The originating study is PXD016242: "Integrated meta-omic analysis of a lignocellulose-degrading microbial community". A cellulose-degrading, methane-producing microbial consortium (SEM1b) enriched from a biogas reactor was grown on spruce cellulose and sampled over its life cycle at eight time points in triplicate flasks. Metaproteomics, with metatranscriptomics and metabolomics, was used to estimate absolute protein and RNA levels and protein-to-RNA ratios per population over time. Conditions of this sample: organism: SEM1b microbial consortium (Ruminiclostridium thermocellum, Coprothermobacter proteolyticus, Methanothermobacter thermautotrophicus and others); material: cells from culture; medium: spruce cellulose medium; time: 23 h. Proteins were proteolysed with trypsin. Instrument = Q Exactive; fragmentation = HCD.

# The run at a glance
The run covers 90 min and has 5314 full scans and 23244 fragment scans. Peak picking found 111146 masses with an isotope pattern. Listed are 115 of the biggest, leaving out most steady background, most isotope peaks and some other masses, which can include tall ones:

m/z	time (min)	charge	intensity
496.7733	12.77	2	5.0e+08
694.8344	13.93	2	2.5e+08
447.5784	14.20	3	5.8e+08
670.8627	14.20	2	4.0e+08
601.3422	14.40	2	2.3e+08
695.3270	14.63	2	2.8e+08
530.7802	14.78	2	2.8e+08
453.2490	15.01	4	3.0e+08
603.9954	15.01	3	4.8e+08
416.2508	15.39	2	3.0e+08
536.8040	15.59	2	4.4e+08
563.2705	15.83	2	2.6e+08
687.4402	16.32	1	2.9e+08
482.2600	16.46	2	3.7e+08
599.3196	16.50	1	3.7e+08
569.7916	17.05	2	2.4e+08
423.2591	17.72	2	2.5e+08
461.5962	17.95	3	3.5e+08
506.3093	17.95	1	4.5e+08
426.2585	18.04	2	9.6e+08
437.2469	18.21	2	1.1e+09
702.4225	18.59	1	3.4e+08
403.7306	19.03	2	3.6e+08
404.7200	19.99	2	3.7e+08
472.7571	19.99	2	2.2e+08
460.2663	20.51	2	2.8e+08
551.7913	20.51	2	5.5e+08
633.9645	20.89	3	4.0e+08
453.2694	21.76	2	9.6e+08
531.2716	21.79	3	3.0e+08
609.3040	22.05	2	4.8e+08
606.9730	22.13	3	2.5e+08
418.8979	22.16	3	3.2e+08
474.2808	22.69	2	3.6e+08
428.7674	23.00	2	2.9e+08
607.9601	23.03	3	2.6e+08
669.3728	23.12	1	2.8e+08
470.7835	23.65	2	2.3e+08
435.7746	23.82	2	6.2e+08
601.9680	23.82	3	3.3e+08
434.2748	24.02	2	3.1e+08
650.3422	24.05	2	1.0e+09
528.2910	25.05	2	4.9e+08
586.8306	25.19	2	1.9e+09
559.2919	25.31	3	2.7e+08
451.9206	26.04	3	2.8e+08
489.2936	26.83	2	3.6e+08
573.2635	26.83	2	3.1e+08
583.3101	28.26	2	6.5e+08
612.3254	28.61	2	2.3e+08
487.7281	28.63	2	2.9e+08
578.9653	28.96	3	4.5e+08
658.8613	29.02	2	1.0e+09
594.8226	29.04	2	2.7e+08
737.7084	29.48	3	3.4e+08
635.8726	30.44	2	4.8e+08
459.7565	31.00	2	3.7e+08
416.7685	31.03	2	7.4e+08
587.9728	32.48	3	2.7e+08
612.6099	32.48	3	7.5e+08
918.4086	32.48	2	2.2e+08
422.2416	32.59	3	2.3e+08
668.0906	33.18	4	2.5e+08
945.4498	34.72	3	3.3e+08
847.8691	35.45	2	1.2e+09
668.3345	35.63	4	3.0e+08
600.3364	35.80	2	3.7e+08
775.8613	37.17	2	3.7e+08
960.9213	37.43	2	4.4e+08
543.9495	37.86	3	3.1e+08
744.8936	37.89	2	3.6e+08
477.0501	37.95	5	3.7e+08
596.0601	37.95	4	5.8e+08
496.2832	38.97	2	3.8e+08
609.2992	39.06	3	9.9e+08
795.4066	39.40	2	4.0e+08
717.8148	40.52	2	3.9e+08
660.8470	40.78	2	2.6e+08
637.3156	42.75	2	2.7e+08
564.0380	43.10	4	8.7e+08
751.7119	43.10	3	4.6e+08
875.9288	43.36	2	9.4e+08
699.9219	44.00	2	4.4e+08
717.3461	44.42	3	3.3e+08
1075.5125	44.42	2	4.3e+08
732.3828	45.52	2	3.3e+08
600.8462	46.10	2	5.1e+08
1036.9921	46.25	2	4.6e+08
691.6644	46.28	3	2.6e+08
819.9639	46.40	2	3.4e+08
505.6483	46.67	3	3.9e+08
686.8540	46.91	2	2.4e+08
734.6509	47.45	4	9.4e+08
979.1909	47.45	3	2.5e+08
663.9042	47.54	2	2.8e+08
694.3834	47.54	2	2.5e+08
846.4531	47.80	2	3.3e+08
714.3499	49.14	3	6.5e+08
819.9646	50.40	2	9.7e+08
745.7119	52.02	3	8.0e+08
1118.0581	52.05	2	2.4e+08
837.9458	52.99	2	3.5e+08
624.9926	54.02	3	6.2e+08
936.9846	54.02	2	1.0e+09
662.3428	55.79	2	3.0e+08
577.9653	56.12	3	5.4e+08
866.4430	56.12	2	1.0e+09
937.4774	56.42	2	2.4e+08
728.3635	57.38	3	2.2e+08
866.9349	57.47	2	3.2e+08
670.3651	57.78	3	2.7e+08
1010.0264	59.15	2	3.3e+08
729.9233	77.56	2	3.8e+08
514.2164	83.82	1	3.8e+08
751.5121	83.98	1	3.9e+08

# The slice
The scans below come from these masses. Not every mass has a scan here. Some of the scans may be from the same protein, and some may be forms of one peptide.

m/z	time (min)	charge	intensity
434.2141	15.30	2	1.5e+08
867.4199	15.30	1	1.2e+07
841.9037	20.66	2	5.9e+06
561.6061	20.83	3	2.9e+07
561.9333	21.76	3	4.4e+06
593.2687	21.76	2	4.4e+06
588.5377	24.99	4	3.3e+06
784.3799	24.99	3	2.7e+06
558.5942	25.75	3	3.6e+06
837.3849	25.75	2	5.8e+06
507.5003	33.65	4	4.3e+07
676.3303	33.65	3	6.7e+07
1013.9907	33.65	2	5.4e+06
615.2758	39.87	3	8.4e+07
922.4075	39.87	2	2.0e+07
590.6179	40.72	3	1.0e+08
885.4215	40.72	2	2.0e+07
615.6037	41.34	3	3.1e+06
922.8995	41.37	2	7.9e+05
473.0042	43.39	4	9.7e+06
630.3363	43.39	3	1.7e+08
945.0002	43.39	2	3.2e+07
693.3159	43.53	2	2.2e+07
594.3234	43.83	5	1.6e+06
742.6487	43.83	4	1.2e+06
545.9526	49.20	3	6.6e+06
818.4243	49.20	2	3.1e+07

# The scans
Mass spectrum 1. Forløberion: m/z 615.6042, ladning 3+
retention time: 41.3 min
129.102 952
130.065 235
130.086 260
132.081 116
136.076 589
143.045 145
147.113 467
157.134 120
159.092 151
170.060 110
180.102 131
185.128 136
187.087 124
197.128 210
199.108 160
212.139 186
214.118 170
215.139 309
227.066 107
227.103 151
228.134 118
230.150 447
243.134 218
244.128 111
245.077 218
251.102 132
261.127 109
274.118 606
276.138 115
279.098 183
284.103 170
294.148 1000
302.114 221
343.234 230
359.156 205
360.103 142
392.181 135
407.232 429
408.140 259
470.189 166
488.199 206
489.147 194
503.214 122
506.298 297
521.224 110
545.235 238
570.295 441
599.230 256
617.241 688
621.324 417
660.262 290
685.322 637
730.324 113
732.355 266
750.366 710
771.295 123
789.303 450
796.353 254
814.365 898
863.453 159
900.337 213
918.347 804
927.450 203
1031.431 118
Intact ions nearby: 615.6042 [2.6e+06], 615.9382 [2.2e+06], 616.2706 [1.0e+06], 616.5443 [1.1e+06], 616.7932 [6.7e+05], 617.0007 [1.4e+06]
Top candidate: DWKDDEEIEN[Deamidated]YLM[Oxidation]K
Conf.: 0.99
Protein: Citrate synthase (Cthe_3027, A3DJU4, Acetivibrio thermocellus)
Fragment ions: 147.113 [y1+], 294.148 [y2+], 407.232 [y3+], 570.295 [y4+], 685.322 [y5+], 814.365 [y6+], 927.450 [y7+], 302.114 [b2+], 545.235 [b4+], 660.262 [b5+], 789.303 [b6+], 918.347 [b7+], 1031.431 [b8+], 129.102 [y1-H2O+], 130.086 [y1-NH3+], 230.150 [y2-CH4SO+], 276.138 [y2-H2O+], 343.234 [y3-CH4SO+], 506.298 [y4-CH4SO+], 621.324 [y5-CH4SO+], 750.366 [y6-CH4SO+], 796.353 [y6-H2O+], 863.453 [y7-CH4SO+], 284.103 [b2-H2O+], 771.295 [b6-H2O+], 900.337 [b7-H2O+], 274.118 [a2+], 215.139 [internal EI-CO], 227.066 [internal DE-H2O], 243.134 [internal EI], 244.128 [internal KD], 245.077 [internal DE], 251.102 [internal N[Deamidated]Y-CO], 261.127 [internal LM[Oxidation]], 279.098 [internal N[Deamidated]Y], 359.156 [internal KDD], 360.103 [internal DDE], 392.181 [internal N[Deamidated]YL], 408.140 [internal EN[Deamidated]Y], 488.199 [internal KDDE], 489.147 [internal DDEE], 521.224 [internal IEN[Deamidated]Y], 136.076 [imm. Y], 159.092 [imm. W]

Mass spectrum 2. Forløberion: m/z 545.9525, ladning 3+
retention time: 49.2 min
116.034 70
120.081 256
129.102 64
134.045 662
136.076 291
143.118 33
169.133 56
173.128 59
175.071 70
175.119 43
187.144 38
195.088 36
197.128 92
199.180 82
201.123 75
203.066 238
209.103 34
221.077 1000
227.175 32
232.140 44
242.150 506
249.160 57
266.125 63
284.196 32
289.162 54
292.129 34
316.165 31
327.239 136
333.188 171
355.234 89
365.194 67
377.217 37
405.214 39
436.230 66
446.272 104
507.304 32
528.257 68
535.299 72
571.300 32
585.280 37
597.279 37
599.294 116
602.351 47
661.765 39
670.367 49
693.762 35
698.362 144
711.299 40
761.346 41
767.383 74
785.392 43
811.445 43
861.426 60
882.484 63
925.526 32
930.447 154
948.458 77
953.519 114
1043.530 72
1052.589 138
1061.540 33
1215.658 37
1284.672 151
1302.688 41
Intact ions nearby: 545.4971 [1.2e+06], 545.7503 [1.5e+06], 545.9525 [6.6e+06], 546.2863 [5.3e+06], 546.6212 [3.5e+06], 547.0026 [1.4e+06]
Top candidate: AGLIYGIGHAVYSISD
Conf.: 0.99
Protein: Citrate synthase (Cthe_3027, A3DJU4, Acetivibrio thermocellus)
Fragment ions: 134.045 [y1+], 221.077 [y2+], 242.150 [b3+], 355.234 [b4+], 882.484 [b9+], 953.519 [b10+], 1052.589 [b11+], 1215.658 [b12+], 1302.688 [b13+], 116.034 [y1-H2O+], 203.066 [y2-H2O+], 1284.672 [b13-H2O+], 327.239 [a4+], 925.526 [a10+], 173.128 [internal SI-CO], 195.088 [internal GH], 199.180 [internal LI-CO], 201.123 [internal SI], 209.103 [internal HA], 227.175 [internal LI], 266.125 [internal GHA], 284.196 [internal GLI], 365.194 [internal GIGH], 136.076 [imm. Y]

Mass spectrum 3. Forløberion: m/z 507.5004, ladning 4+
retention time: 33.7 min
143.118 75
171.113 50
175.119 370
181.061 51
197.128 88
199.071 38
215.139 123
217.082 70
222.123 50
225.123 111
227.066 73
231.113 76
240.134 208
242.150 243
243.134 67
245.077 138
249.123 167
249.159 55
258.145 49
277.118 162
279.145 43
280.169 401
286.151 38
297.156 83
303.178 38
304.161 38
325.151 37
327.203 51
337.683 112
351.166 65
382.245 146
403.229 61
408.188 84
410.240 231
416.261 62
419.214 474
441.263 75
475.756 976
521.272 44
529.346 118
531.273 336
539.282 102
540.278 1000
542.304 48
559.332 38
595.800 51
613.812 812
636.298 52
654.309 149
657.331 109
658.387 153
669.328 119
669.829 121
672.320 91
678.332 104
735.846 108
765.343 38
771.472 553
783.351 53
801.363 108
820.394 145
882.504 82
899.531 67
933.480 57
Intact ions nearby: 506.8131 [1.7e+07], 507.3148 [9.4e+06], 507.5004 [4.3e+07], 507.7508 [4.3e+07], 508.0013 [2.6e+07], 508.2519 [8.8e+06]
Top candidate: EKGLEDEFELYDRVER
Conf.: 0.99
Protein: Citrate synthase (Cthe_3027, A3DJU4, Acetivibrio thermocellus)
Fragment ions: 175.119 [y1+], 304.161 [y2+], 403.229 [y3+], 559.332 [y4+], 280.169 [y4++], 337.683 [y5++], 419.214 [y6++], 475.756 [y7++], 540.278 [y8++], 613.812 [y9++], 678.332 [y10++], 735.846 [y11++], 258.145 [b2+], 672.320 [b6+], 801.363 [b7+], 286.151 [y2-H2O+], 542.304 [y4-NH3+], 657.331 [y5-NH3+], 820.394 [y6-NH3+], 933.480 [y7-NH3+], 531.273 [y8-H2O++], 669.328 [y10-H2O++], 240.134 [b2-H2O+], 297.156 [b3-H2O+], 410.240 [b4-H2O+], 539.282 [b5-H2O+], 654.309 [b6-H2O+], 783.351 [b7-H2O+], 143.118 [internal GL-CO], 171.113 [internal GL], 215.139 [internal LE-CO], 217.082 [internal ED-CO], 225.123 [internal LE-H2O], 227.066 [internal ED-H2O], 243.134 [internal LE], 245.077 [internal ED], 249.123 [internal EF-CO], 277.118 [internal EF], 669.829 [y10-H2O++ iso1]

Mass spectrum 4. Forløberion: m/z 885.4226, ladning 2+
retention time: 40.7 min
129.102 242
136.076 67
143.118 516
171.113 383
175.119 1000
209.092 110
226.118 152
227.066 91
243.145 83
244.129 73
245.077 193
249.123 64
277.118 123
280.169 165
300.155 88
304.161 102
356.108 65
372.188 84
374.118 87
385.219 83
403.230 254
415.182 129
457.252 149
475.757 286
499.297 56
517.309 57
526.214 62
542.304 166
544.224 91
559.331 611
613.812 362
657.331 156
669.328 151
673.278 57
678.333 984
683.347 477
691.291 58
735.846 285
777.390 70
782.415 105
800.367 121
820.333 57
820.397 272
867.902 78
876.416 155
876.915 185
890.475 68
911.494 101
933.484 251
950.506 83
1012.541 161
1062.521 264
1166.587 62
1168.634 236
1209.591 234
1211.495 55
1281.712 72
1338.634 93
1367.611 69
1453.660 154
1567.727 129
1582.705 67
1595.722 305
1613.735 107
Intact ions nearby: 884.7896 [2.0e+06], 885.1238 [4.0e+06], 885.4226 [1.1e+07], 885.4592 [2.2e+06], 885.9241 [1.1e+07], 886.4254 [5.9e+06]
Compared with scan 3, the neutral mass is about 257.14 Da lighter. The peaks in common include that scan's y1+, y2+, y3+, y4+, y7++, y9++, y10++ and y11++. Moved by the same mass: scan 3's b6+ to 415.182 (b4+ here), b7+ to 544.224 (b5+ here).
Top candidate: GLEDEFELYDRVER
Conf.: 0.99
Protein: Citrate synthase (Cthe_3027, A3DJU4, Acetivibrio thermocellus)
Fragment ions: 175.119 [y1+], 304.161 [y2+], 403.230 [y3+], 559.331 [y4+], 950.506 [y7+], 475.757 [y7++], 613.812 [y9++], 678.333 [y10++], 735.846 [y11++], 800.367 [y12++], 171.113 [b2+], 300.155 [b3+], 415.182 [b4+], 544.224 [b5+], 691.291 [b6+], 820.333 [b7+], 1367.611 [b11+], 1595.722 [b13+], 385.219 [y3-H2O+], 542.304 [y4-NH3+], 657.331 [y5-NH3+], 820.397 [y6-NH3+], 933.484 [y7-NH3+], 1062.521 [y8-NH3+], 1209.591 [y9-NH3+], 1338.634 [y10-NH3+], 669.328 [y10-H2O++], 1453.660 [y11-NH3+], 1582.705 [y12-NH3+], 526.214 [b5-H2O+], 673.278 [b6-H2O+], 143.118 [a2+], 1567.727 [a13+], 876.416 [precursor-H2O++], 876.915 [precursor-NH3++], 227.066 [internal ED-H2O], 245.077 [internal ED], 249.123 [internal EF-CO], 277.118 [internal EF], 356.108 [internal EDE-H2O], 374.118 [internal EDE], 136.076 [imm. Y]

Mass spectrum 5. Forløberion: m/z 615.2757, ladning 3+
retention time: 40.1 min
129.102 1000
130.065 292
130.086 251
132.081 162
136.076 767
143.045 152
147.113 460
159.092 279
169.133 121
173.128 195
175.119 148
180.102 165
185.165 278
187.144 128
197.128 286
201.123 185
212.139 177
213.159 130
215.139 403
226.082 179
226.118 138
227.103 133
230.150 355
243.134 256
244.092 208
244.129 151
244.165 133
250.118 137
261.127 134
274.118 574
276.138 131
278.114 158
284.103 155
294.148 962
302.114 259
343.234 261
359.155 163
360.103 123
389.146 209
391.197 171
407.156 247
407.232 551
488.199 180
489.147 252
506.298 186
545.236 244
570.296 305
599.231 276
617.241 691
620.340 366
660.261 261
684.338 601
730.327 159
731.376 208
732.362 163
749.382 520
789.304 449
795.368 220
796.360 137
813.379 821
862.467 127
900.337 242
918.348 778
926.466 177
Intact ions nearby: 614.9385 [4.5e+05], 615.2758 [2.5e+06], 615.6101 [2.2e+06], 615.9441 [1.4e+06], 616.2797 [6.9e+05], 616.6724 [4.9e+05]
Compared with scan 1, the neutral mass is about 0.99 Da lighter. Recurring here: that scan's b4+, b5+, b6+, b7+, y1+, y2+, y3+ and y4+. Moved by the same mass: scan 1's y5+ to 684.338, y6+ to 813.379, y7+ to 926.466.
Top candidate: DWKDDEEIENYLM[Oxidation]K
Conf.: 0.99
Protein: Citrate synthase (Cthe_3027, A3DJU4, Acetivibrio thermocellus)
Fragment ions: 147.113 [y1+], 294.148 [y2+], 407.232 [y3+], 570.296 [y4+], 684.338 [y5+], 813.379 [y6+], 926.466 [y7+], 302.114 [b2+], 545.236 [b4+], 660.261 [b5+], 789.304 [b6+], 918.348 [b7+], 129.102 [y1-H2O+], 130.086 [y1-NH3+], 230.150 [y2-CH4SO+], 276.138 [y2-H2O+], 343.234 [y3-CH4SO+], 506.298 [y4-CH4SO+], 620.340 [y5-CH4SO+], 749.382 [y6-CH4SO+], 795.368 [y6-H2O+], 796.360 [y6-NH3+], 862.467 [y7-CH4SO+], 284.103 [b2-H2O+], 900.337 [b7-H2O+], 274.118 [a2+], 215.139 [internal EI-CO], 226.082 [internal EN-H2O], 243.134 [internal EI], 244.092 [internal EN], 244.129 [internal KD], 250.118 [internal NY-CO], 261.127 [internal LM[Oxidation]], 278.114 [internal NY], 359.155 [internal KDD], 360.103 [internal DDE], 389.146 [internal ENY-H2O], 391.197 [internal NYL], 407.156 [internal ENY], 488.199 [internal KDDE], 489.147 [internal DDEE], 136.076 [imm. Y], 159.092 [imm. W]

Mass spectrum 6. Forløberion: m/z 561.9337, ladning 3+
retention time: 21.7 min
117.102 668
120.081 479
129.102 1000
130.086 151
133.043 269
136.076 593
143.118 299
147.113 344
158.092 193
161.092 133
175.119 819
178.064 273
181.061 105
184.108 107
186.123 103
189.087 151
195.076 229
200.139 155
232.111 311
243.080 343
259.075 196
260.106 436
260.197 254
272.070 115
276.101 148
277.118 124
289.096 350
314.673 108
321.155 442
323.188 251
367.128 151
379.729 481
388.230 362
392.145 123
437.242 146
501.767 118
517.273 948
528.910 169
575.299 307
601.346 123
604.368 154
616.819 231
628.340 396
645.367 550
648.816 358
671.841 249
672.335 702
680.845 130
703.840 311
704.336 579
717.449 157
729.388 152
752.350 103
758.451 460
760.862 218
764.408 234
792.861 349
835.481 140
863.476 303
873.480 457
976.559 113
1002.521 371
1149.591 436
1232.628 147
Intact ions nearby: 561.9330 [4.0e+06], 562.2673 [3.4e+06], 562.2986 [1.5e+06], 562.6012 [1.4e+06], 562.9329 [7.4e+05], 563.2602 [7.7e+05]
Top candidate: VC[Carbamidomethyl]QM[Oxidation]FEDLKQ[Deamidated]NVR
Conf.: 0.95
Protein: Citrate synthase (Cthe_3027, A3DJU4, Acetivibrio thermocellus)
Fragment ions: 175.119 [y1+], 388.230 [y3+], 517.273 [y4+], 645.367 [y5+], 323.188 [y5++], 758.451 [y6+], 379.729 [y6++], 873.480 [y7+], 437.242 [y7++], 1002.521 [y8+], 501.767 [y8++], 1149.591 [y9+], 575.299 [y9++], 648.816 [y10++], 792.861 [y12++], 528.910 [y12+++], 260.106 [b2+], 158.092 [y1-NH3+], 628.340 [y5-NH3+], 314.673 [y5-NH3++], 1232.628 [y10-CH4SO+], 616.819 [y10-CH4SO++], 703.840 [y11-H2O++], 704.336 [y11-NH3++], 760.862 [y12-CH4SO++], 232.111 [a2+], 276.101 [internal QM[Oxidation]], 277.118 [internal FE], 289.096 [internal C[Carbamidomethyl]Q], 392.145 [internal FED], 120.081 [imm. F], 133.043 [imm. C(cam)]

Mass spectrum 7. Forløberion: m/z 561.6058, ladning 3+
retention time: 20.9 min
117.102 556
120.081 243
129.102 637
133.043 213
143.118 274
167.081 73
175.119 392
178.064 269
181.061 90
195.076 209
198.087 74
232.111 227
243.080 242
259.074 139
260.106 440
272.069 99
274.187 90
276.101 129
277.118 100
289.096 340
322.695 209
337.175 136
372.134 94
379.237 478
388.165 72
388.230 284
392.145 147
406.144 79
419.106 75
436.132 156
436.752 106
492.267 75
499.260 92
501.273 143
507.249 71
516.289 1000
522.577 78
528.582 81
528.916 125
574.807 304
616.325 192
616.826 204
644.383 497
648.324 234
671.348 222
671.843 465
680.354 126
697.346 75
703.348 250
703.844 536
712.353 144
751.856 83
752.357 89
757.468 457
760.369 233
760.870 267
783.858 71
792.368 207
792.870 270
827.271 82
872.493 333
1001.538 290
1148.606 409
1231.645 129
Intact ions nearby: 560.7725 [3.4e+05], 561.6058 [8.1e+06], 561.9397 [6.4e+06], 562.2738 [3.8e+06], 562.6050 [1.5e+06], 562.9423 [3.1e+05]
Compared with scan 6, the neutral mass is about 0.98 Da lighter. Shared peaks include scan 6's b2+, y1+ and y3+. Shifted by that mass, divided by the ion's charge: that scan's y4+ to 516.289, y5+ to 644.383, y5++ to 322.695, y6+ to 757.468, y6++ to 379.237.
Top candidate: VC[Carbamidomethyl]QM[Oxidation]FEDLKQNVR
Conf.: 0.99
Protein: Citrate synthase (Cthe_3027, A3DJU4, Acetivibrio thermocellus)
Fragment ions: 175.119 [y1+], 274.187 [y2+], 388.230 [y3+], 516.289 [y4+], 644.383 [y5+], 322.695 [y5++], 757.468 [y6+], 379.237 [y6++], 872.493 [y7+], 436.752 [y7++], 1001.538 [y8+], 501.273 [y8++], 1148.606 [y9+], 574.807 [y9++], 648.324 [y10++], 712.353 [y11++], 792.368 [y12++], 528.582 [y12+++], 260.106 [b2+], 388.165 [b3+], 499.260 [y4-NH3+], 492.267 [y8-H2O++], 1231.645 [y10-CH4SO+], 616.325 [y10-CH4SO++], 680.354 [y11-CH4SO++], 703.348 [y11-H2O++], 703.844 [y11-NH3++], 760.369 [y12-CH4SO++], 783.858 [y12-NH3++], 232.111 [a2+], 276.101 [internal QM[Oxidation]], 277.118 [internal FE], 289.096 [internal C[Carbamidomethyl]Q], 392.145 [internal FED], 436.132 [internal C[Carbamidomethyl]QM[Oxidation]], 120.081 [imm. F], 133.043 [imm. C(cam)], 528.916 [y12+++ iso1], 616.826 [y10-CH4SO++ iso1], 760.870 [y12-CH4SO++ iso1], 792.870 [y12++ iso1]

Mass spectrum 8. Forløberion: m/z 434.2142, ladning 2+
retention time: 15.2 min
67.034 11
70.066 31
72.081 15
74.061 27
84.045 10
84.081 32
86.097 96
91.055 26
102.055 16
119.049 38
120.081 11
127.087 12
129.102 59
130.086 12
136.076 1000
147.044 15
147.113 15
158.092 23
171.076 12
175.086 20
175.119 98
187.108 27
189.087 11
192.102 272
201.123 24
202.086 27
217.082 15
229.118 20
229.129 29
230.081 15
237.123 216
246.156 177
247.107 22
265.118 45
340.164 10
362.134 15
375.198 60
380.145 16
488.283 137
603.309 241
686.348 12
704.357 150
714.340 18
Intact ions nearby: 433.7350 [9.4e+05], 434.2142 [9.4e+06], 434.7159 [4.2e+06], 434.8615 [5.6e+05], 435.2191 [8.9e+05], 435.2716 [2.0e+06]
Top candidate: YTDLEAR
Conf.: 0.99
Protein: Citrate synthase (Cthe_3027, A3DJU4, Acetivibrio thermocellus)
Fragment ions: 175.119 [y1+], 246.156 [y2+], 375.198 [y3+], 488.283 [y4+], 603.309 [y5+], 704.357 [y6+], 265.118 [b2+], 380.145 [b3+], 158.092 [y1-NH3+], 229.129 [y2-NH3+], 686.348 [y6-H2O+], 247.107 [b2-H2O+], 362.134 [b3-H2O+], 237.123 [a2+], 189.087 [internal TD-CO], 201.123 [internal DL-CO], 217.082 [internal TD], 229.118 [internal DL], 74.061 [imm. T], 84.045 [imm. E-H2O], 86.097 [imm. L/I], 102.055 [imm. E], 136.076 [imm. Y]

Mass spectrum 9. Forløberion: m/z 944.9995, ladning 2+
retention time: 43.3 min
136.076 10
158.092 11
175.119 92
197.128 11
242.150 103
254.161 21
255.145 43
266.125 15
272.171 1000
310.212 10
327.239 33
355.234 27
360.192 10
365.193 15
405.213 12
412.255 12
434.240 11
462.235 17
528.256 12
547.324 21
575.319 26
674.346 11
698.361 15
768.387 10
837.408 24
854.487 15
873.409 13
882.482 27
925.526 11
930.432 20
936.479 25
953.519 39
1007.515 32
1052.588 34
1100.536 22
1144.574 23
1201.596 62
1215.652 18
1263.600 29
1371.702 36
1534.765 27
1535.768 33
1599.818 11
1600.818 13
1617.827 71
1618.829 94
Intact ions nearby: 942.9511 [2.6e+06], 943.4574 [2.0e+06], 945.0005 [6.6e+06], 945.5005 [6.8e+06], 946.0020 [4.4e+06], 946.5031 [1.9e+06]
Relative to scan 2, this peptide measures about 253.15 Da heavier. The peaks in common include scan 2's b3+, b4+, b9+, b10+, b11+ and b12+.
Top candidate: AGLIYGIGHAVYSISDPR
Conf.: 0.99
Protein: Citrate synthase (Cthe_3027, A3DJU4, Acetivibrio thermocellus)
Fragment ions: 175.119 [y1+], 272.171 [y2+], 674.346 [y6+], 837.408 [y7+], 936.479 [y8+], 1007.515 [y9+], 1144.574 [y10+], 1201.596 [y11+], 1371.702 [y13+], 1534.765 [y14+], 242.150 [b3+], 355.234 [b4+], 575.319 [b6+], 882.482 [b9+], 953.519 [b10+], 1052.588 [b11+], 1215.652 [b12+], 1617.827 [b16+], 158.092 [y1-NH3+], 254.161 [y2-H2O+], 255.145 [y2-NH3+], 1599.818 [b16-H2O+], 327.239 [a4+], 547.324 [a6+], 854.487 [a9+], 925.526 [a10+], 266.125 [internal GHA], 365.193 [internal GIGH], 136.076 [imm. Y], 1535.768 [y14+ iso1], 1600.818 [b16-H2O+ iso1], 1618.829 [b16+ iso1]

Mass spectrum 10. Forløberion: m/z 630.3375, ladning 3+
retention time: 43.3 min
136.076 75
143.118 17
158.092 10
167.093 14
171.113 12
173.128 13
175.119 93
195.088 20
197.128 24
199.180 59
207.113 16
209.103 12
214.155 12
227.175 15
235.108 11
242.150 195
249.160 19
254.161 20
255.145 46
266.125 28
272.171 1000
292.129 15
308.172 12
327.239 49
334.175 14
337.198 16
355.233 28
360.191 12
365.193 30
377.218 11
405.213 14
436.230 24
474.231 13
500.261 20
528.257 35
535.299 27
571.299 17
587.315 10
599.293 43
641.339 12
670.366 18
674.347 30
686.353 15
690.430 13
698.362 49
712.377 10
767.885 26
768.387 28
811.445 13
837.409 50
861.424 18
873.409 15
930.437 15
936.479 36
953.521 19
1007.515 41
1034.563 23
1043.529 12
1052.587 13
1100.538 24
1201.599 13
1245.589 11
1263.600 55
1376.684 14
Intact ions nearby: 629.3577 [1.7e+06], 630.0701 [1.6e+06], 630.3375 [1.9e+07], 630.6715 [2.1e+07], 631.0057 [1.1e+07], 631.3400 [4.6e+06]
Same neutral mass as scan 9, at another charge and at about the same time. The peaks in common include scan 9's b11+, y1+, y2+, y6+, y7+, y8+, y9+ and y11+.
Top candidate: AGLIYGIGHAVYSISDPR
Conf.: 0.99
Protein: Citrate synthase (Cthe_3027, A3DJU4, Acetivibrio thermocellus)
Fragment ions: 175.119 [y1+], 272.171 [y2+], 474.231 [y4+], 587.315 [y5+], 674.347 [y6+], 837.409 [y7+], 936.479 [y8+], 1007.515 [y9+], 1201.599 [y11+], 686.353 [y13++], 767.885 [y14++], 242.150 [b3+], 355.233 [b4+], 953.521 [b10+], 1052.587 [b11+], 158.092 [y1-NH3+], 254.161 [y2-H2O+], 255.145 [y2-NH3+], 214.155 [a3+], 327.239 [a4+], 143.118 [internal GL-CO], 167.093 [internal GH-CO], 171.113 [internal GL], 195.088 [internal GH], 199.180 [internal LI-CO], 209.103 [internal HA], 227.175 [internal LI], 266.125 [internal GHA], 308.172 [internal IGH], 334.175 [internal IYG], 365.193 [internal GIGH], 136.076 [imm. Y], 768.387 [y14++ iso1]

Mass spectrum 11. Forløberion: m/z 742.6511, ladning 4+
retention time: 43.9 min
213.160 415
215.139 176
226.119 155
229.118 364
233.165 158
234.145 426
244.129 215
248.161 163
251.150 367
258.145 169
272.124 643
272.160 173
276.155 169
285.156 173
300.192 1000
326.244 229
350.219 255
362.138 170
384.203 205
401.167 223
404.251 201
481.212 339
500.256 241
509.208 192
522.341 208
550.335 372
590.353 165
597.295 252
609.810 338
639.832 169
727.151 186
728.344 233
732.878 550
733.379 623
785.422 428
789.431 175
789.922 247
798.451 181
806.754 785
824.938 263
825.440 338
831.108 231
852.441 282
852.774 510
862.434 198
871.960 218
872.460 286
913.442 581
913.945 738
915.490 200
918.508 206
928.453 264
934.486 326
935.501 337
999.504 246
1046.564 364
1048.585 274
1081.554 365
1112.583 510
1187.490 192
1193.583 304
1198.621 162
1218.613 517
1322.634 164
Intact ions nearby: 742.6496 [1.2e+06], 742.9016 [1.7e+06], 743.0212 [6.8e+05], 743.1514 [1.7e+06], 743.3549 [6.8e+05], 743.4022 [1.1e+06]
Top candidate: SLVIHPPRPELSTAEN[Deamidated]ILHM[Oxidation]LRPDSK
Conf.: 0.65
Runners-up: something unlisted (confidence 0.35)
Protein: Citrate synthase (Cthe_3027, A3DJU4, Acetivibrio thermocellus), if the peptide is right
Fragment ions: 234.145 [y2+], 999.504 [y8+], 500.256 [y8++], 1112.583 [y9+], 806.754 [y21+++], 852.441 [y22+++], 300.192 [b3+], 550.335 [b5+], 871.960 [b16++], 789.431 [b21+++], 798.451 [y7-CH4SO+], 935.501 [y8-CH4SO+], 1048.585 [y9-CH4SO+], 522.341 [a5+], 326.244 [internal LVI], 350.219 [internal VIH], 852.774 [y22+++ iso1], 872.460 [b16++ iso1]

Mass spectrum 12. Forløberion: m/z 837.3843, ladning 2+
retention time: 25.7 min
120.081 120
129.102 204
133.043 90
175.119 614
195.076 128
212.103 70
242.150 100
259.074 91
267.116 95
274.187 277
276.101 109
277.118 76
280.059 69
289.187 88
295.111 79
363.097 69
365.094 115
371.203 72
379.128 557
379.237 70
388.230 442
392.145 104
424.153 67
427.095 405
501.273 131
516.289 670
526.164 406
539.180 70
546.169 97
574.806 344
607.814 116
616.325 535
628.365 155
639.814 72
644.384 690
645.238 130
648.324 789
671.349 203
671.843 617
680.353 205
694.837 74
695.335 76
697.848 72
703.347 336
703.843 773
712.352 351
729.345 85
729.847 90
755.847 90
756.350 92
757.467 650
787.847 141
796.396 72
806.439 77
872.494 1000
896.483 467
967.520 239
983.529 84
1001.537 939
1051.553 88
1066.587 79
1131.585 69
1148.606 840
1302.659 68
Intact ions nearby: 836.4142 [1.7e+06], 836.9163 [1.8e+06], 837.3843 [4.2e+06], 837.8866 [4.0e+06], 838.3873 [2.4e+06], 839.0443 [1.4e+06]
Against scan 7, the neutral mass is about 9.04 Da lighter. Shared peaks include scan 7's y6++, y7+, y8+, y8++, y9+, y9++, y10++ and y11++. Shifted by that mass, divided by the ion's charge: scan 7's b3+ to 379.128, y12++ to 787.847.
Top candidate: VC[Trioxidation]QM[Oxidation]FEDLKQNVR
Conf.: 0.90
Protein: Citrate synthase (Cthe_3027, A3DJU4, Acetivibrio thermocellus)
Fragment ions: 175.119 [y1+], 274.187 [y2+], 388.230 [y3+], 516.289 [y4+], 644.384 [y5+], 757.467 [y6+], 379.237 [y6++], 872.494 [y7+], 1001.537 [y8+], 501.273 [y8++], 1148.606 [y9+], 574.806 [y9++], 648.324 [y10++], 712.352 [y11++], 787.847 [y12++], 379.128 [b3+], 526.164 [b4+], 371.203 [y3-NH3+], 983.529 [y8-H2O+], 1131.585 [y9-NH3+], 616.325 [y10-CH4SO++], 639.814 [y10-NH3++], 680.353 [y11-CH4SO++], 703.347 [y11-H2O++], 703.843 [y11-NH3++], 755.847 [y12-CH4SO++], 267.116 [internal M[Oxidation]F-CO], 276.101 [internal QM[Oxidation]], 277.118 [internal FE], 280.059 [internal C[Trioxidation]Q], 295.111 [internal M[Oxidation]F], 392.145 [internal FED], 424.153 [internal M[Oxidation]FE], 427.095 [internal C[Trioxidation]QM[Oxidation]], 539.180 [internal M[Oxidation]FED], 120.081 [imm. F], 756.350 [y12-CH4SO++ iso1]

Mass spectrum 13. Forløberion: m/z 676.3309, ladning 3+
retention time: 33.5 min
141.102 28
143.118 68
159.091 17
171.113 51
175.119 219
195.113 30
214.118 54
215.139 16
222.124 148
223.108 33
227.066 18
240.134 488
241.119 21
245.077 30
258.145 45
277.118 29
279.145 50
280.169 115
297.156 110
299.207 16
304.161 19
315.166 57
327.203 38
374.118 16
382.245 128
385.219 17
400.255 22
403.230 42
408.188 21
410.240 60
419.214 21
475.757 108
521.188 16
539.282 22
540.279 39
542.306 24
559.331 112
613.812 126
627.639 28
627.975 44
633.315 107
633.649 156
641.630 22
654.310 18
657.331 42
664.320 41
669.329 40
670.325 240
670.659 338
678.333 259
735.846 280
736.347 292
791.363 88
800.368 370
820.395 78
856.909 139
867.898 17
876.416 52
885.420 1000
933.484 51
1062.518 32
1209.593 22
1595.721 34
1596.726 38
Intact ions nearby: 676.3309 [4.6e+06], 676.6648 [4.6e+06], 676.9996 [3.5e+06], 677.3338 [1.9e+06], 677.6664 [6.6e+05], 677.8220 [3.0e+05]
Same neutral mass as scan 3, at another charge and at about the same time. Recurring here: scan 3's y4+, y4++, y6++, y7++, y8++, y9++, y10++ and y11++.
Top candidate: EKGLEDEFELYDRVER
Conf.: 0.99
Protein: Citrate synthase (Cthe_3027, A3DJU4, Acetivibrio thermocellus)
Fragment ions: 175.119 [y1+], 304.161 [y2+], 403.230 [y3+], 559.331 [y4+], 280.169 [y4++], 419.214 [y6++], 475.757 [y7++], 540.279 [y8++], 613.812 [y9++], 678.333 [y10++], 735.846 [y11++], 800.368 [y12++], 856.909 [y13++], 885.420 [y14++], 633.315 [y15+++], 258.145 [b2+], 315.166 [b3+], 385.219 [y3-H2O+], 542.306 [y4-NH3+], 657.331 [y5-NH3+], 820.395 [y6-NH3+], 933.484 [y7-NH3+], 1062.518 [y8-NH3+], 1209.593 [y9-NH3+], 669.329 [y10-H2O++], 791.363 [y12-H2O++], 876.416 [y14-H2O++], 240.134 [b2-H2O+], 241.119 [b2-NH3+], 297.156 [b3-H2O+], 410.240 [b4-H2O+], 539.282 [b5-H2O+], 654.310 [b6-H2O+], 670.325 [precursor-H2O+++], 670.659 [precursor-NH3+++], 143.118 [internal GL-CO], 171.113 [internal GL], 227.066 [internal ED-H2O], 245.077 [internal ED], 277.118 [internal EF], 299.207 [internal KGL], 374.118 [internal EDE], 521.188 [internal EDEF], 633.649 [y15+++ iso1], 736.347 [y11++ iso1]

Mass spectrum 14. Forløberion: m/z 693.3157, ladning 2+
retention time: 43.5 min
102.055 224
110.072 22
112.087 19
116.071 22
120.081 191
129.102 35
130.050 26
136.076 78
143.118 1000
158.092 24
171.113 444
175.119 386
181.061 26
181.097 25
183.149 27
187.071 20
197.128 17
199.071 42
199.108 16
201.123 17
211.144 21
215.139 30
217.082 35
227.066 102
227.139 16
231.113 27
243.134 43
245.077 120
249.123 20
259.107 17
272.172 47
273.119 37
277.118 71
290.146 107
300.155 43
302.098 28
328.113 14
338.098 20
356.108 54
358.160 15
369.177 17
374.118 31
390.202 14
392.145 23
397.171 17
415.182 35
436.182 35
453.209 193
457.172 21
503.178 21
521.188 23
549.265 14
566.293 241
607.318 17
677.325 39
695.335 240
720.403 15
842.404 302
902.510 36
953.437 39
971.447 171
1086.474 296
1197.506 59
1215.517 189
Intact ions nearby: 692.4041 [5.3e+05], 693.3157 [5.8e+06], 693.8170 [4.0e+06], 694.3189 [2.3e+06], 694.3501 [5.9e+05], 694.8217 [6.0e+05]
Against scan 4, this peptide measures about 384.21 Da lighter. Shared peaks include that scan's b2+, b3+, b4+ and y1+. Shifted by that mass: that scan's y7+ to 566.293 (y4+ here).
Top candidate: GLEDEFELYDR
Conf.: 0.99
Protein: Citrate synthase (Cthe_3027, A3DJU4, Acetivibrio thermocellus)
Fragment ions: 175.119 [y1+], 290.146 [y2+], 453.209 [y3+], 566.293 [y4+], 695.335 [y5+], 842.404 [y6+], 971.447 [y7+], 1086.474 [y8+], 1215.517 [y9+], 171.113 [b2+], 300.155 [b3+], 415.182 [b4+], 158.092 [y1-NH3+], 273.119 [y2-NH3+], 436.182 [y3-NH3+], 549.265 [y4-NH3+], 677.325 [y5-H2O+], 953.437 [y7-H2O+], 1197.506 [y9-H2O+], 397.171 [b4-H2O+], 143.118 [a2+], 215.139 [internal LE-CO], 217.082 [internal ED-CO], 227.066 [internal ED-H2O], 243.134 [internal LE], 245.077 [internal ED], 249.123 [internal EF-CO], 259.107 [internal EF-H2O], 277.118 [internal EF], 356.108 [internal EDE-H2O], 358.160 [internal LED], 374.118 [internal EDE], 390.202 [internal FEL], 392.145 [internal DEF], 521.188 [internal EDEF], 102.055 [imm. E], 112.087 [imm. R-NH3], 120.081 [imm. F], 136.076 [imm. Y]

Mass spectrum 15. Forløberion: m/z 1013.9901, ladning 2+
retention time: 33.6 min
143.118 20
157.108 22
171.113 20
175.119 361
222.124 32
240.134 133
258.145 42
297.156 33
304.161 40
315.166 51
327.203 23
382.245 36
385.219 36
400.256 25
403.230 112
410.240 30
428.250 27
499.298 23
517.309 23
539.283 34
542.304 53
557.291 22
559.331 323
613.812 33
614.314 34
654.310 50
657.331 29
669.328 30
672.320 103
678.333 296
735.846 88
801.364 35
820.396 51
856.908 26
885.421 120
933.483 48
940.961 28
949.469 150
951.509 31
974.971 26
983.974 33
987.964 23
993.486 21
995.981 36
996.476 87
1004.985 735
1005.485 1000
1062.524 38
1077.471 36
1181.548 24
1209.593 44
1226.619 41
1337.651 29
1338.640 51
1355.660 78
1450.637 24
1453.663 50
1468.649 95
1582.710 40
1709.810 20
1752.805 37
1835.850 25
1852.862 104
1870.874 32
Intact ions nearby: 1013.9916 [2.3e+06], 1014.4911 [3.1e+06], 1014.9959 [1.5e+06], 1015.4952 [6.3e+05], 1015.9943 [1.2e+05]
Same neutral mass as scan 13, at another charge and at about the same time. Recurring here: scan 13's y2+, y3+, y4+, y9++, y10++, y11++, y13++ and y14++.
Top candidate: EKGLEDEFELYDRVER
Conf.: 0.99
Protein: Citrate synthase (Cthe_3027, A3DJU4, Acetivibrio thermocellus)
Fragment ions: 175.119 [y1+], 304.161 [y2+], 403.230 [y3+], 559.331 [y4+], 1226.619 [y9+], 613.812 [y9++], 1355.660 [y10+], 678.333 [y10++], 735.846 [y11++], 856.908 [y13++], 885.421 [y14++], 949.469 [y15++], 258.145 [b2+], 315.166 [b3+], 428.250 [b4+], 557.291 [b5+], 672.320 [b6+], 801.364 [b7+], 1077.471 [b9+], 1468.649 [b12+], 1852.862 [b15+], 157.108 [y1-H2O+], 385.219 [y3-H2O+], 542.304 [y4-NH3+], 657.331 [y5-NH3+], 820.396 [y6-NH3+], 933.483 [y7-NH3+], 1062.524 [y8-NH3+], 1209.593 [y9-NH3+], 1337.651 [y10-H2O+], 1338.640 [y10-NH3+], 669.328 [y10-H2O++], 1453.663 [y11-NH3+], 1582.710 [y12-NH3+], 1752.805 [y14-NH3+], 940.961 [y15-NH3++], 240.134 [b2-H2O+], 297.156 [b3-H2O+], 410.240 [b4-H2O+], 539.283 [b5-H2O+], 654.310 [b6-H2O+], 1450.637 [b12-H2O+], 400.256 [a4+], 1004.985 [precursor-H2O++], 1005.485 [precursor-NH3++], 143.118 [internal GL-CO], 171.113 [internal GL], 614.314 [y9++ iso1]

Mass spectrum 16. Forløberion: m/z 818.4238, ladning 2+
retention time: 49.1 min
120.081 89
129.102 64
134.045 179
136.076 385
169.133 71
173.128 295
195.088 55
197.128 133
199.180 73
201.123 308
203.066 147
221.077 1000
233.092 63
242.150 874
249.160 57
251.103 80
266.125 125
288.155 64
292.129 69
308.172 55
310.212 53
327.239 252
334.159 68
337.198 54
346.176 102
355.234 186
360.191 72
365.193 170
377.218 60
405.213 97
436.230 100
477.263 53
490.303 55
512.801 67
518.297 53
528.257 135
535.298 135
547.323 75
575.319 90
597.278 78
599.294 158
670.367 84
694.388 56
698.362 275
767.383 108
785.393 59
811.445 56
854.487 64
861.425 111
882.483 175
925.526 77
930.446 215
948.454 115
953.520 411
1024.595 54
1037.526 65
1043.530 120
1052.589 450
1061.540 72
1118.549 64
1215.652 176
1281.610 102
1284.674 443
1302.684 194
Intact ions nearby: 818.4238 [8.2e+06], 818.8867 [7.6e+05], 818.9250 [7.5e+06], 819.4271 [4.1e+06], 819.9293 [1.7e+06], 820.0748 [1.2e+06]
Same neutral mass as scan 2, at another charge and at about the same time. Recurring here: scan 2's b4+, b9+, b10+, b11+, b12+, b13+, y1+ and y2+.
Top candidate: AGLIYGIGHAVYSISD
Conf.: 0.99
Protein: Citrate synthase (Cthe_3027, A3DJU4, Acetivibrio thermocellus)
Fragment ions: 134.045 [y1+], 221.077 [y2+], 334.159 [y3+], 1118.549 [y11+], 1281.610 [y12+], 242.150 [b3+], 355.234 [b4+], 518.297 [b5+], 575.319 [b6+], 882.483 [b9+], 953.520 [b10+], 477.263 [b10++], 1052.589 [b11+], 1215.652 [b12+], 1302.684 [b13+], 203.066 [y2-H2O+], 1284.674 [b13-H2O+], 327.239 [a4+], 490.303 [a5+], 547.323 [a6+], 854.487 [a9+], 925.526 [a10+], 1024.595 [a11+], 173.128 [internal SI-CO], 195.088 [internal GH], 201.123 [internal SI], 233.092 [internal YS-H2O], 251.103 [internal YS], 266.125 [internal GHA], 288.155 [internal SIS], 308.172 [internal IGH], 365.193 [internal GIGH], 136.076 [imm. Y]

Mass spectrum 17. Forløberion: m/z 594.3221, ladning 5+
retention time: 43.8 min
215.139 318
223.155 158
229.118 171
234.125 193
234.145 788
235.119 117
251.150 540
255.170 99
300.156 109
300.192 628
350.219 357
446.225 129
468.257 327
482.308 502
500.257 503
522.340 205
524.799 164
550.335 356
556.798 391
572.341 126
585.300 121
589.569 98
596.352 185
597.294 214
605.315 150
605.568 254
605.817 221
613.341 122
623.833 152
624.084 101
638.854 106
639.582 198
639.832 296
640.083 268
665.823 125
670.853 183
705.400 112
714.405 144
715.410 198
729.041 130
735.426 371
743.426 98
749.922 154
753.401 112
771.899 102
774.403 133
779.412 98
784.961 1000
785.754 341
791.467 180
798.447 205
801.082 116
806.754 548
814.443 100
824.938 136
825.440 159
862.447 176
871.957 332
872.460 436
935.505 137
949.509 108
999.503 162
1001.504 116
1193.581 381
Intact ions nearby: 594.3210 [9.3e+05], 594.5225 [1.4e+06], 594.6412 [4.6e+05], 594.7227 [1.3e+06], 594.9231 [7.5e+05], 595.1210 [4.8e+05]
Top candidate: SLVIHPPRPELSTAEN[Deamidated]ILHM[Oxidation]LRPDSK
Conf.: 0.98
Protein: Citrate synthase (Cthe_3027, A3DJU4, Acetivibrio thermocellus)
Fragment ions: 234.145 [y2+], 446.225 [y4+], 715.410 [y6+], 862.447 [y7+], 999.503 [y8+], 500.257 [y8++], 556.798 [y9++], 613.341 [y10++], 670.853 [y11++], 774.403 [y20+++], 806.754 [y21+++], 300.192 [b3+], 550.335 [b5+], 714.405 [b13++], 749.922 [b14++], 814.443 [b15++], 871.957 [b16++], 585.300 [y5-NH3+], 798.447 [y7-CH4SO+], 935.505 [y8-CH4SO+], 468.257 [y8-CH4SO++], 524.799 [y9-CH4SO++], 638.854 [y11-CH4SO++], 705.400 [b13-H2O++], 522.340 [a5+], 350.219 [internal VIH], 872.460 [b16++ iso1]

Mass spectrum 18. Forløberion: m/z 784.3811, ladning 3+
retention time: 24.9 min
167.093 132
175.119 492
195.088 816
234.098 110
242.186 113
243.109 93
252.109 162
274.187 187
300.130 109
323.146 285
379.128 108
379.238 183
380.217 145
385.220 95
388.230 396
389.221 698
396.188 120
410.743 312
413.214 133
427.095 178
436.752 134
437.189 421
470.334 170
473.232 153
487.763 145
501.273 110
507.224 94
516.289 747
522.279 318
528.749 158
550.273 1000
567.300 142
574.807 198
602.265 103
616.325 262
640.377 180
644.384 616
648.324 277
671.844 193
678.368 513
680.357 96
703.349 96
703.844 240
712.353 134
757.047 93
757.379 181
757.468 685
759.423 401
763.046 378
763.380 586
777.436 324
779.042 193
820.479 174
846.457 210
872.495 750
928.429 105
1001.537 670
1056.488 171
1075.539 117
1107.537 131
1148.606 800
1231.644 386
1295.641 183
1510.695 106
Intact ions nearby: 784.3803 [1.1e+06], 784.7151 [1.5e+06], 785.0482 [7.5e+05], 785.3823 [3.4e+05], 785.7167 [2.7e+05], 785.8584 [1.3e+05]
Compared with scan 12, the neutral mass is about 677.37 Da heavier. Recurring here: that scan's y6++, y7+, y8+, y8++, y9+, y9++, y10++ and y11++. Shifted by that mass: that scan's b3+ to 1056.488 (b10+ here).
Top candidate: HGGANIKVC[Trioxidation]QM[Oxidation]FEDLKQNVR
Conf.: 0.90
Protein: Citrate synthase (Cthe_3027, A3DJU4, Acetivibrio thermocellus)
Fragment ions: 175.119 [y1+], 274.187 [y2+], 388.230 [y3+], 516.289 [y4+], 644.384 [y5+], 757.468 [y6+], 379.238 [y6++], 872.495 [y7+], 436.752 [y7++], 1001.537 [y8+], 501.273 [y8++], 1148.606 [y9+], 574.807 [y9++], 1295.641 [y10+], 648.324 [y10++], 712.353 [y11++], 1107.537 [y19++], 195.088 [b2+], 252.109 [b3+], 323.146 [b4+], 437.189 [b5+], 550.273 [b6+], 678.368 [b7+], 777.436 [b8+], 389.221 [b8++], 928.429 [b9+], 1056.488 [b10+], 528.749 [b10++], 602.265 [b11++], 1231.644 [y10-CH4SO+], 616.325 [y10-CH4SO++], 680.357 [y11-CH4SO++], 703.349 [y11-H2O++], 703.844 [y11-NH3++], 1510.695 [y12-CH4SO+], 1075.539 [y19-CH4SO++], 234.098 [b3-H2O+], 759.423 [b8-H2O+], 380.217 [b8-H2O++], 167.093 [a2+], 522.279 [a6+], 763.046 [precursor-CH4SO+++], 242.186 [internal IK], 243.109 [internal QN], 300.130 [internal GGAN], 379.128 [internal VC[Trioxidation]Q], 427.095 [internal C[Trioxidation]QM[Oxidation]], 507.224 [internal KVC[Trioxidation]Q], 763.380 [precursor-CH4SO+++ iso1]

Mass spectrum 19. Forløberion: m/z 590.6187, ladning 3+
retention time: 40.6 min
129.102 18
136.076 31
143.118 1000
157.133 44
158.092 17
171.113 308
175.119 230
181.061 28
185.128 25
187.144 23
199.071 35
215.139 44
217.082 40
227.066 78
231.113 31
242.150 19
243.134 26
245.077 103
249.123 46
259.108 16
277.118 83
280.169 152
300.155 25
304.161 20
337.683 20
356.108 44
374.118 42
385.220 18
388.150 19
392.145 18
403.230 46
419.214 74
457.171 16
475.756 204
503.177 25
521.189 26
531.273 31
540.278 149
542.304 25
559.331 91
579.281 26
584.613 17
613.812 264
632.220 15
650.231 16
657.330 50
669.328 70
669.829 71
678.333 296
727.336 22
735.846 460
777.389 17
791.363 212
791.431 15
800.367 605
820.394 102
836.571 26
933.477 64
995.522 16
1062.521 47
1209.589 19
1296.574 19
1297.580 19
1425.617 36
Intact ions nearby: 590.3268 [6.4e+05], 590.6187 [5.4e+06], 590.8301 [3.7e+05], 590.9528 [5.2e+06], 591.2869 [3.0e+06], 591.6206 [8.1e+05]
Same neutral mass as scan 4, in a different charge state and at about the same time. The peaks in common include scan 4's y2+, y3+, y4+, y7++, y9++, y10++, y11++ and y12++.
Top candidate: GLEDEFELYDRVER
Conf.: 0.99
Protein: Citrate synthase (Cthe_3027, A3DJU4, Acetivibrio thermocellus)
Fragment ions: 175.119 [y1+], 304.161 [y2+], 403.230 [y3+], 559.331 [y4+], 280.169 [y4++], 337.683 [y5++], 419.214 [y6++], 475.756 [y7++], 540.278 [y8++], 613.812 [y9++], 678.333 [y10++], 735.846 [y11++], 800.367 [y12++], 171.113 [b2+], 300.155 [b3+], 158.092 [y1-NH3+], 385.220 [y3-H2O+], 542.304 [y4-NH3+], 657.330 [y5-NH3+], 820.394 [y6-NH3+], 933.477 [y7-NH3+], 1062.521 [y8-NH3+], 531.273 [y8-H2O++], 1209.589 [y9-NH3+], 669.328 [y10-H2O++], 727.336 [y11-NH3++], 791.363 [y12-H2O++], 143.118 [a2+], 584.613 [precursor-H2O+++], 215.139 [internal LE-CO], 217.082 [internal ED-CO], 227.066 [internal ED-H2O], 243.134 [internal LE], 245.077 [internal ED], 249.123 [internal EF-CO], 259.108 [internal EF-H2O], 277.118 [internal EF], 356.108 [internal EDE-H2O], 374.118 [internal EDE], 392.145 [internal DEF], 521.189 [internal EDEF], 136.076 [imm. Y], 669.829 [y10-H2O++ iso1]

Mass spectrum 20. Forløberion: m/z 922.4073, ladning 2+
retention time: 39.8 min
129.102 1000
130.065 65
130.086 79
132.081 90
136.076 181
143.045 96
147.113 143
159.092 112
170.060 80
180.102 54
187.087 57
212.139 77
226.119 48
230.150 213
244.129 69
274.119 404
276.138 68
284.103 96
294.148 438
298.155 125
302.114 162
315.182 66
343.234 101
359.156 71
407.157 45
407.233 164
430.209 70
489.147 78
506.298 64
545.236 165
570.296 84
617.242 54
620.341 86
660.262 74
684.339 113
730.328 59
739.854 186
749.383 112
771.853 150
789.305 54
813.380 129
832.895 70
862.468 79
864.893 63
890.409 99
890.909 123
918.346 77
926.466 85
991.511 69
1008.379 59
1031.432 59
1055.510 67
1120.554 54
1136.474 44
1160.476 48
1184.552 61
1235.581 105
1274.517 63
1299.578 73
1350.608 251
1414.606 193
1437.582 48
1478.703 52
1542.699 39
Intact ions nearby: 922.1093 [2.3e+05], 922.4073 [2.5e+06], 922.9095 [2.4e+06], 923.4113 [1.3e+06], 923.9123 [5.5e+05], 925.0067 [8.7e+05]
The same neutral mass as scan 5, at another charge and at about the same time. The peaks in common include that scan's b7+, y1+, y2+, y3+, y4+, y5+, y6+ and y7+.
Top candidate: DWKDDEEIENYLM[Oxidation]K
Conf.: 0.99
Protein: Citrate synthase (Cthe_3027, A3DJU4, Acetivibrio thermocellus)
Fragment ions: 147.113 [y1+], 294.148 [y2+], 407.233 [y3+], 570.296 [y4+], 684.339 [y5+], 813.380 [y6+], 926.466 [y7+], 1055.510 [y8+], 1184.552 [y9+], 1299.578 [y10+], 1414.606 [y11+], 1542.699 [y12+], 771.853 [y12++], 864.893 [y13++], 302.114 [b2+], 430.209 [b3+], 545.236 [b4+], 660.262 [b5+], 789.305 [b6+], 918.346 [b7+], 1031.432 [b8+], 1160.476 [b9+], 1274.517 [b10+], 1437.582 [b11+], 129.102 [y1-H2O+], 130.086 [y1-NH3+], 230.150 [y2-CH4SO+], 276.138 [y2-H2O+], 343.234 [y3-CH4SO+], 506.298 [y4-CH4SO+], 620.341 [y5-CH4SO+], 749.383 [y6-CH4SO+], 862.468 [y7-CH4SO+], 991.511 [y8-CH4SO+], 1120.554 [y9-CH4SO+], 1235.581 [y10-CH4SO+], 1350.608 [y11-CH4SO+], 1478.703 [y12-CH4SO+], 739.854 [y12-CH4SO++], 832.895 [y13-CH4SO++], 284.103 [b2-H2O+], 274.119 [a2+], 890.409 [precursor-CH4SO++], 244.129 [internal KD], 315.182 [internal WK], 359.156 [internal KDD], 407.157 [internal ENY], 489.147 [internal DDEE], 136.076 [imm. Y], 159.092 [imm. W], 890.909 [precursor-CH4SO++ iso1]

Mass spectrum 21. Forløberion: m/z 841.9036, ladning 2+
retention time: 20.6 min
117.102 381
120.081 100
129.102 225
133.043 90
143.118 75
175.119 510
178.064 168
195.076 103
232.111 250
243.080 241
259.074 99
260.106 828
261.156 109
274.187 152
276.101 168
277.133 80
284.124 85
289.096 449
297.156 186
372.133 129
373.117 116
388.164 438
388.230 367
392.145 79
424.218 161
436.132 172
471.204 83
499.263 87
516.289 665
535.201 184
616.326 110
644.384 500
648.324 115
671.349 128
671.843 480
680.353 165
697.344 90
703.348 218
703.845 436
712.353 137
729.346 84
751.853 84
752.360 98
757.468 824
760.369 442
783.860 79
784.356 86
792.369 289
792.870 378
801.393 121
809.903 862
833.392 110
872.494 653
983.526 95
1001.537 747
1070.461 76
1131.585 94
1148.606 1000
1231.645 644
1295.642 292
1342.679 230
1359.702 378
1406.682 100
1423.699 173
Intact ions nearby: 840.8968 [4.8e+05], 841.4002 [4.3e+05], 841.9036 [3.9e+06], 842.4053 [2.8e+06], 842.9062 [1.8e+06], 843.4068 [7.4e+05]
Same neutral mass as scan 7, in a different charge state and at about the same time. Recurring here: scan 7's y5+, y6+, y7+, y8+, y9+, y10++, y11++ and y12++.
Top candidate: VC[Carbamidomethyl]QM[Oxidation]FEDLKQNVR
Conf.: 0.99
Protein: Citrate synthase (Cthe_3027, A3DJU4, Acetivibrio thermocellus)
Fragment ions: 175.119 [y1+], 274.187 [y2+], 388.230 [y3+], 516.289 [y4+], 644.384 [y5+], 757.468 [y6+], 872.494 [y7+], 1001.537 [y8+], 1148.606 [y9+], 1295.642 [y10+], 648.324 [y10++], 1423.699 [y11+], 712.353 [y11++], 792.369 [y12++], 260.106 [b2+], 388.164 [b3+], 535.201 [b4+], 499.263 [y4-NH3+], 983.526 [y8-H2O+], 1131.585 [y9-NH3+], 1231.645 [y10-CH4SO+], 616.326 [y10-CH4SO++], 1359.702 [y11-CH4SO+], 1406.682 [y11-NH3+], 680.353 [y11-CH4SO++], 703.348 [y11-H2O++], 703.845 [y11-NH3++], 760.369 [y12-CH4SO++], 783.860 [y12-NH3++], 471.204 [b4-CH4SO+], 232.111 [a2+], 809.903 [precursor-CH4SO++], 833.392 [precursor-NH3++], 276.101 [internal QM[Oxidation]], 289.096 [internal C[Carbamidomethyl]Q], 392.145 [internal FED], 436.132 [internal C[Carbamidomethyl]QM[Oxidation]], 120.081 [imm. F], 133.043 [imm. C(cam)], 784.356 [y12-NH3++ iso1], 792.870 [y12++ iso1]

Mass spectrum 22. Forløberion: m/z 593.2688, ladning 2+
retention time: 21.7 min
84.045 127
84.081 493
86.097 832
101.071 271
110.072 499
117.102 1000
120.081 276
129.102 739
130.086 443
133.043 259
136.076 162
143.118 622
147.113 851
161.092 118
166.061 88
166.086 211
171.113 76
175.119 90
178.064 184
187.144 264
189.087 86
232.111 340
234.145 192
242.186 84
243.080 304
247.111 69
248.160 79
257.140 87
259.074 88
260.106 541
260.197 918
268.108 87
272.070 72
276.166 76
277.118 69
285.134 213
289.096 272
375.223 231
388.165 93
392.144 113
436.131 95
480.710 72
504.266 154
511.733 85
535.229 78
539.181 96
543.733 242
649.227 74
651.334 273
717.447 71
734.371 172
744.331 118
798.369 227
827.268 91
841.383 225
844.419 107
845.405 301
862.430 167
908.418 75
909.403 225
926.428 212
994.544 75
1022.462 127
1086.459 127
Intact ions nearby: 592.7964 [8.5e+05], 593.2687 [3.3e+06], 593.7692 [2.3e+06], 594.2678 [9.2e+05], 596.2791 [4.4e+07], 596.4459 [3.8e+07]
Compared with scan 21, the neutral mass is about 497.27 Da lighter. Shared peaks include scan 21's b2+ and b3+. Moved by the same mass: scan 21's y5+ to 147.113 (y1+ here), y6+ to 260.197 (y2+ here), y7+ to 375.223 (y3+ here), y8+ to 504.266 (y4+ here), y9+ to 651.334 (y5+ here).
Top candidate: VC[Carbamidomethyl]QM[Oxidation]FEDLK
Conf.: 0.99
Protein: Citrate synthase (Cthe_3027, A3DJU4, Acetivibrio thermocellus)
Fragment ions: 147.113 [y1+], 260.197 [y2+], 375.223 [y3+], 504.266 [y4+], 651.334 [y5+], 798.369 [y6+], 926.428 [y7+], 1086.459 [y8+], 543.733 [y8++], 260.106 [b2+], 388.165 [b3+], 129.102 [y1-H2O+], 130.086 [y1-NH3+], 242.186 [y2-H2O+], 734.371 [y6-CH4SO+], 862.430 [y7-CH4SO+], 908.418 [y7-H2O+], 909.403 [y7-NH3+], 1022.462 [y8-CH4SO+], 511.733 [y8-CH4SO++], 232.111 [a2+], 277.118 [internal FE], 289.096 [internal C[Carbamidomethyl]Q], 392.144 [internal FED], 436.131 [internal C[Carbamidomethyl]QM[Oxidation]], 539.181 [internal M[Oxidation]FED], 84.045 [imm. E-H2O], 84.081 [imm. K-NH3], 86.097 [imm. L/I], 101.071 [imm. Q], 120.081 [imm. F], 133.043 [imm. C(cam)]

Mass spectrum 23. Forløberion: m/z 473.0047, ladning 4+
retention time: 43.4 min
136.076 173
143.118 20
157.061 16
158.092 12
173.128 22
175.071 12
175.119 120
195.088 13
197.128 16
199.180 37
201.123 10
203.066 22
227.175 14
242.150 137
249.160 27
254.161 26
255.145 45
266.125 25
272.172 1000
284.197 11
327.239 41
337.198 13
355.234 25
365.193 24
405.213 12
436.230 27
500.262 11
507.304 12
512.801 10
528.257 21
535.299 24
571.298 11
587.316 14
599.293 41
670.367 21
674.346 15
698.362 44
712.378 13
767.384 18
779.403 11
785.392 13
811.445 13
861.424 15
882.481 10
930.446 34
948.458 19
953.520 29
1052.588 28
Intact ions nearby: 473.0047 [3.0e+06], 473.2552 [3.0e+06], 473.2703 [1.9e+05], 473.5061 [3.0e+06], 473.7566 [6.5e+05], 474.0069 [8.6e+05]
The same neutral mass as scan 10, at another charge and at about the same time. The peaks in common include that scan's b3+, b4+, b10+, b11+, y1+, y2+, y5+ and y6+.
Top candidate: AGLIYGIGHAVYSISDPR
Conf.: 0.99
Protein: Citrate synthase (Cthe_3027, A3DJU4, Acetivibrio thermocellus)
Fragment ions: 175.119 [y1+], 272.172 [y2+], 587.316 [y5+], 674.346 [y6+], 242.150 [b3+], 355.234 [b4+], 882.481 [b9+], 953.520 [b10+], 1052.588 [b11+], 158.092 [y1-NH3+], 254.161 [y2-H2O+], 255.145 [y2-NH3+], 327.239 [a4+], 173.128 [internal SI-CO], 175.071 [internal SD-CO], 195.088 [internal GH], 199.180 [internal LI-CO], 201.123 [internal SI], 203.066 [internal SD], 227.175 [internal LI], 266.125 [internal GHA], 284.197 [internal GLI], 365.193 [internal GIGH], 136.076 [imm. Y]

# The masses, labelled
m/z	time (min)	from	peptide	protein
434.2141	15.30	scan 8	YTDLEAR	Citrate synthase (A3DJU4)
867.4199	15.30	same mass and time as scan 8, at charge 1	YTDLEAR	Citrate synthase (A3DJU4)
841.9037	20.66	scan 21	VC[Carbamidomethyl]QM[Oxidation]FEDLKQNVR	Citrate synthase (A3DJU4)
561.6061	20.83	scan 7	VC[Carbamidomethyl]QM[Oxidation]FEDLKQNVR	Citrate synthase (A3DJU4)
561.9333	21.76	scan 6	VC[Carbamidomethyl]QM[Oxidation]FEDLKQ[Deamidated]NVR	Citrate synthase (A3DJU4)
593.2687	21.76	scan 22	VC[Carbamidomethyl]QM[Oxidation]FEDLK	Citrate synthase (A3DJU4)
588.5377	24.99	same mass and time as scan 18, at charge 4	HGGANIKVC[Trioxidation]QM[Oxidation]FEDLKQNVR	Citrate synthase (A3DJU4)
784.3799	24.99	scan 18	HGGANIKVC[Trioxidation]QM[Oxidation]FEDLKQNVR	Citrate synthase (A3DJU4)
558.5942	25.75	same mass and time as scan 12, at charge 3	VC[Trioxidation]QM[Oxidation]FEDLKQNVR	Citrate synthase (A3DJU4)
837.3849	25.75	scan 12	VC[Trioxidation]QM[Oxidation]FEDLKQNVR	Citrate synthase (A3DJU4)
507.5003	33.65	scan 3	EKGLEDEFELYDRVER	Citrate synthase (A3DJU4)
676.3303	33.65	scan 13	EKGLEDEFELYDRVER	Citrate synthase (A3DJU4)
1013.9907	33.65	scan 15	EKGLEDEFELYDRVER	Citrate synthase (A3DJU4)
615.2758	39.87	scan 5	DWKDDEEIENYLM[Oxidation]K	Citrate synthase (A3DJU4)
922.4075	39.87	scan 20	DWKDDEEIENYLM[Oxidation]K	Citrate synthase (A3DJU4)
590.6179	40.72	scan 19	GLEDEFELYDRVER	Citrate synthase (A3DJU4)
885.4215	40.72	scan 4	GLEDEFELYDRVER	Citrate synthase (A3DJU4)
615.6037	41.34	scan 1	DWKDDEEIEN[Deamidated]YLM[Oxidation]K	Citrate synthase (A3DJU4)
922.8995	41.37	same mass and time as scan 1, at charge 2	DWKDDEEIEN[Deamidated]YLM[Oxidation]K	Citrate synthase (A3DJU4)
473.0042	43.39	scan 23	AGLIYGIGHAVYSISDPR	Citrate synthase (A3DJU4)
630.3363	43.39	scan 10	AGLIYGIGHAVYSISDPR	Citrate synthase (A3DJU4)
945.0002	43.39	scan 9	AGLIYGIGHAVYSISDPR	Citrate synthase (A3DJU4)
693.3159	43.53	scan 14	GLEDEFELYDR	Citrate synthase (A3DJU4)
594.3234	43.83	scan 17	SLVIHPPRPELSTAEN[Deamidated]ILHM[Oxidation]LRPDSK	Citrate synthase (A3DJU4)
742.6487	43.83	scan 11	SLVIHPPRPELSTAEN[Deamidated]ILHM[Oxidation]LRPDSK (uncertain)	Citrate synthase (A3DJU4), if the peptide is right
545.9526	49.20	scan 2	AGLIYGIGHAVYSISD	Citrate synthase (A3DJU4)
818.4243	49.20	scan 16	AGLIYGIGHAVYSISD	Citrate synthase (A3DJU4)

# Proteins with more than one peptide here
- Scans 1, 2, 3, 4, 5, 6, 7, 8, 9, 10, 12, 13, 14, 15, 16, 17, 18, 19, 20, 21, 22 and 23: 11 peptides of Citrate synthase (Cthe_3027, A3DJU4, Acetivibrio thermocellus). These scans cover residues 202-234, 282-315, 325-342 and 356-371 of its 456 residues. Scan 11 may belong here too.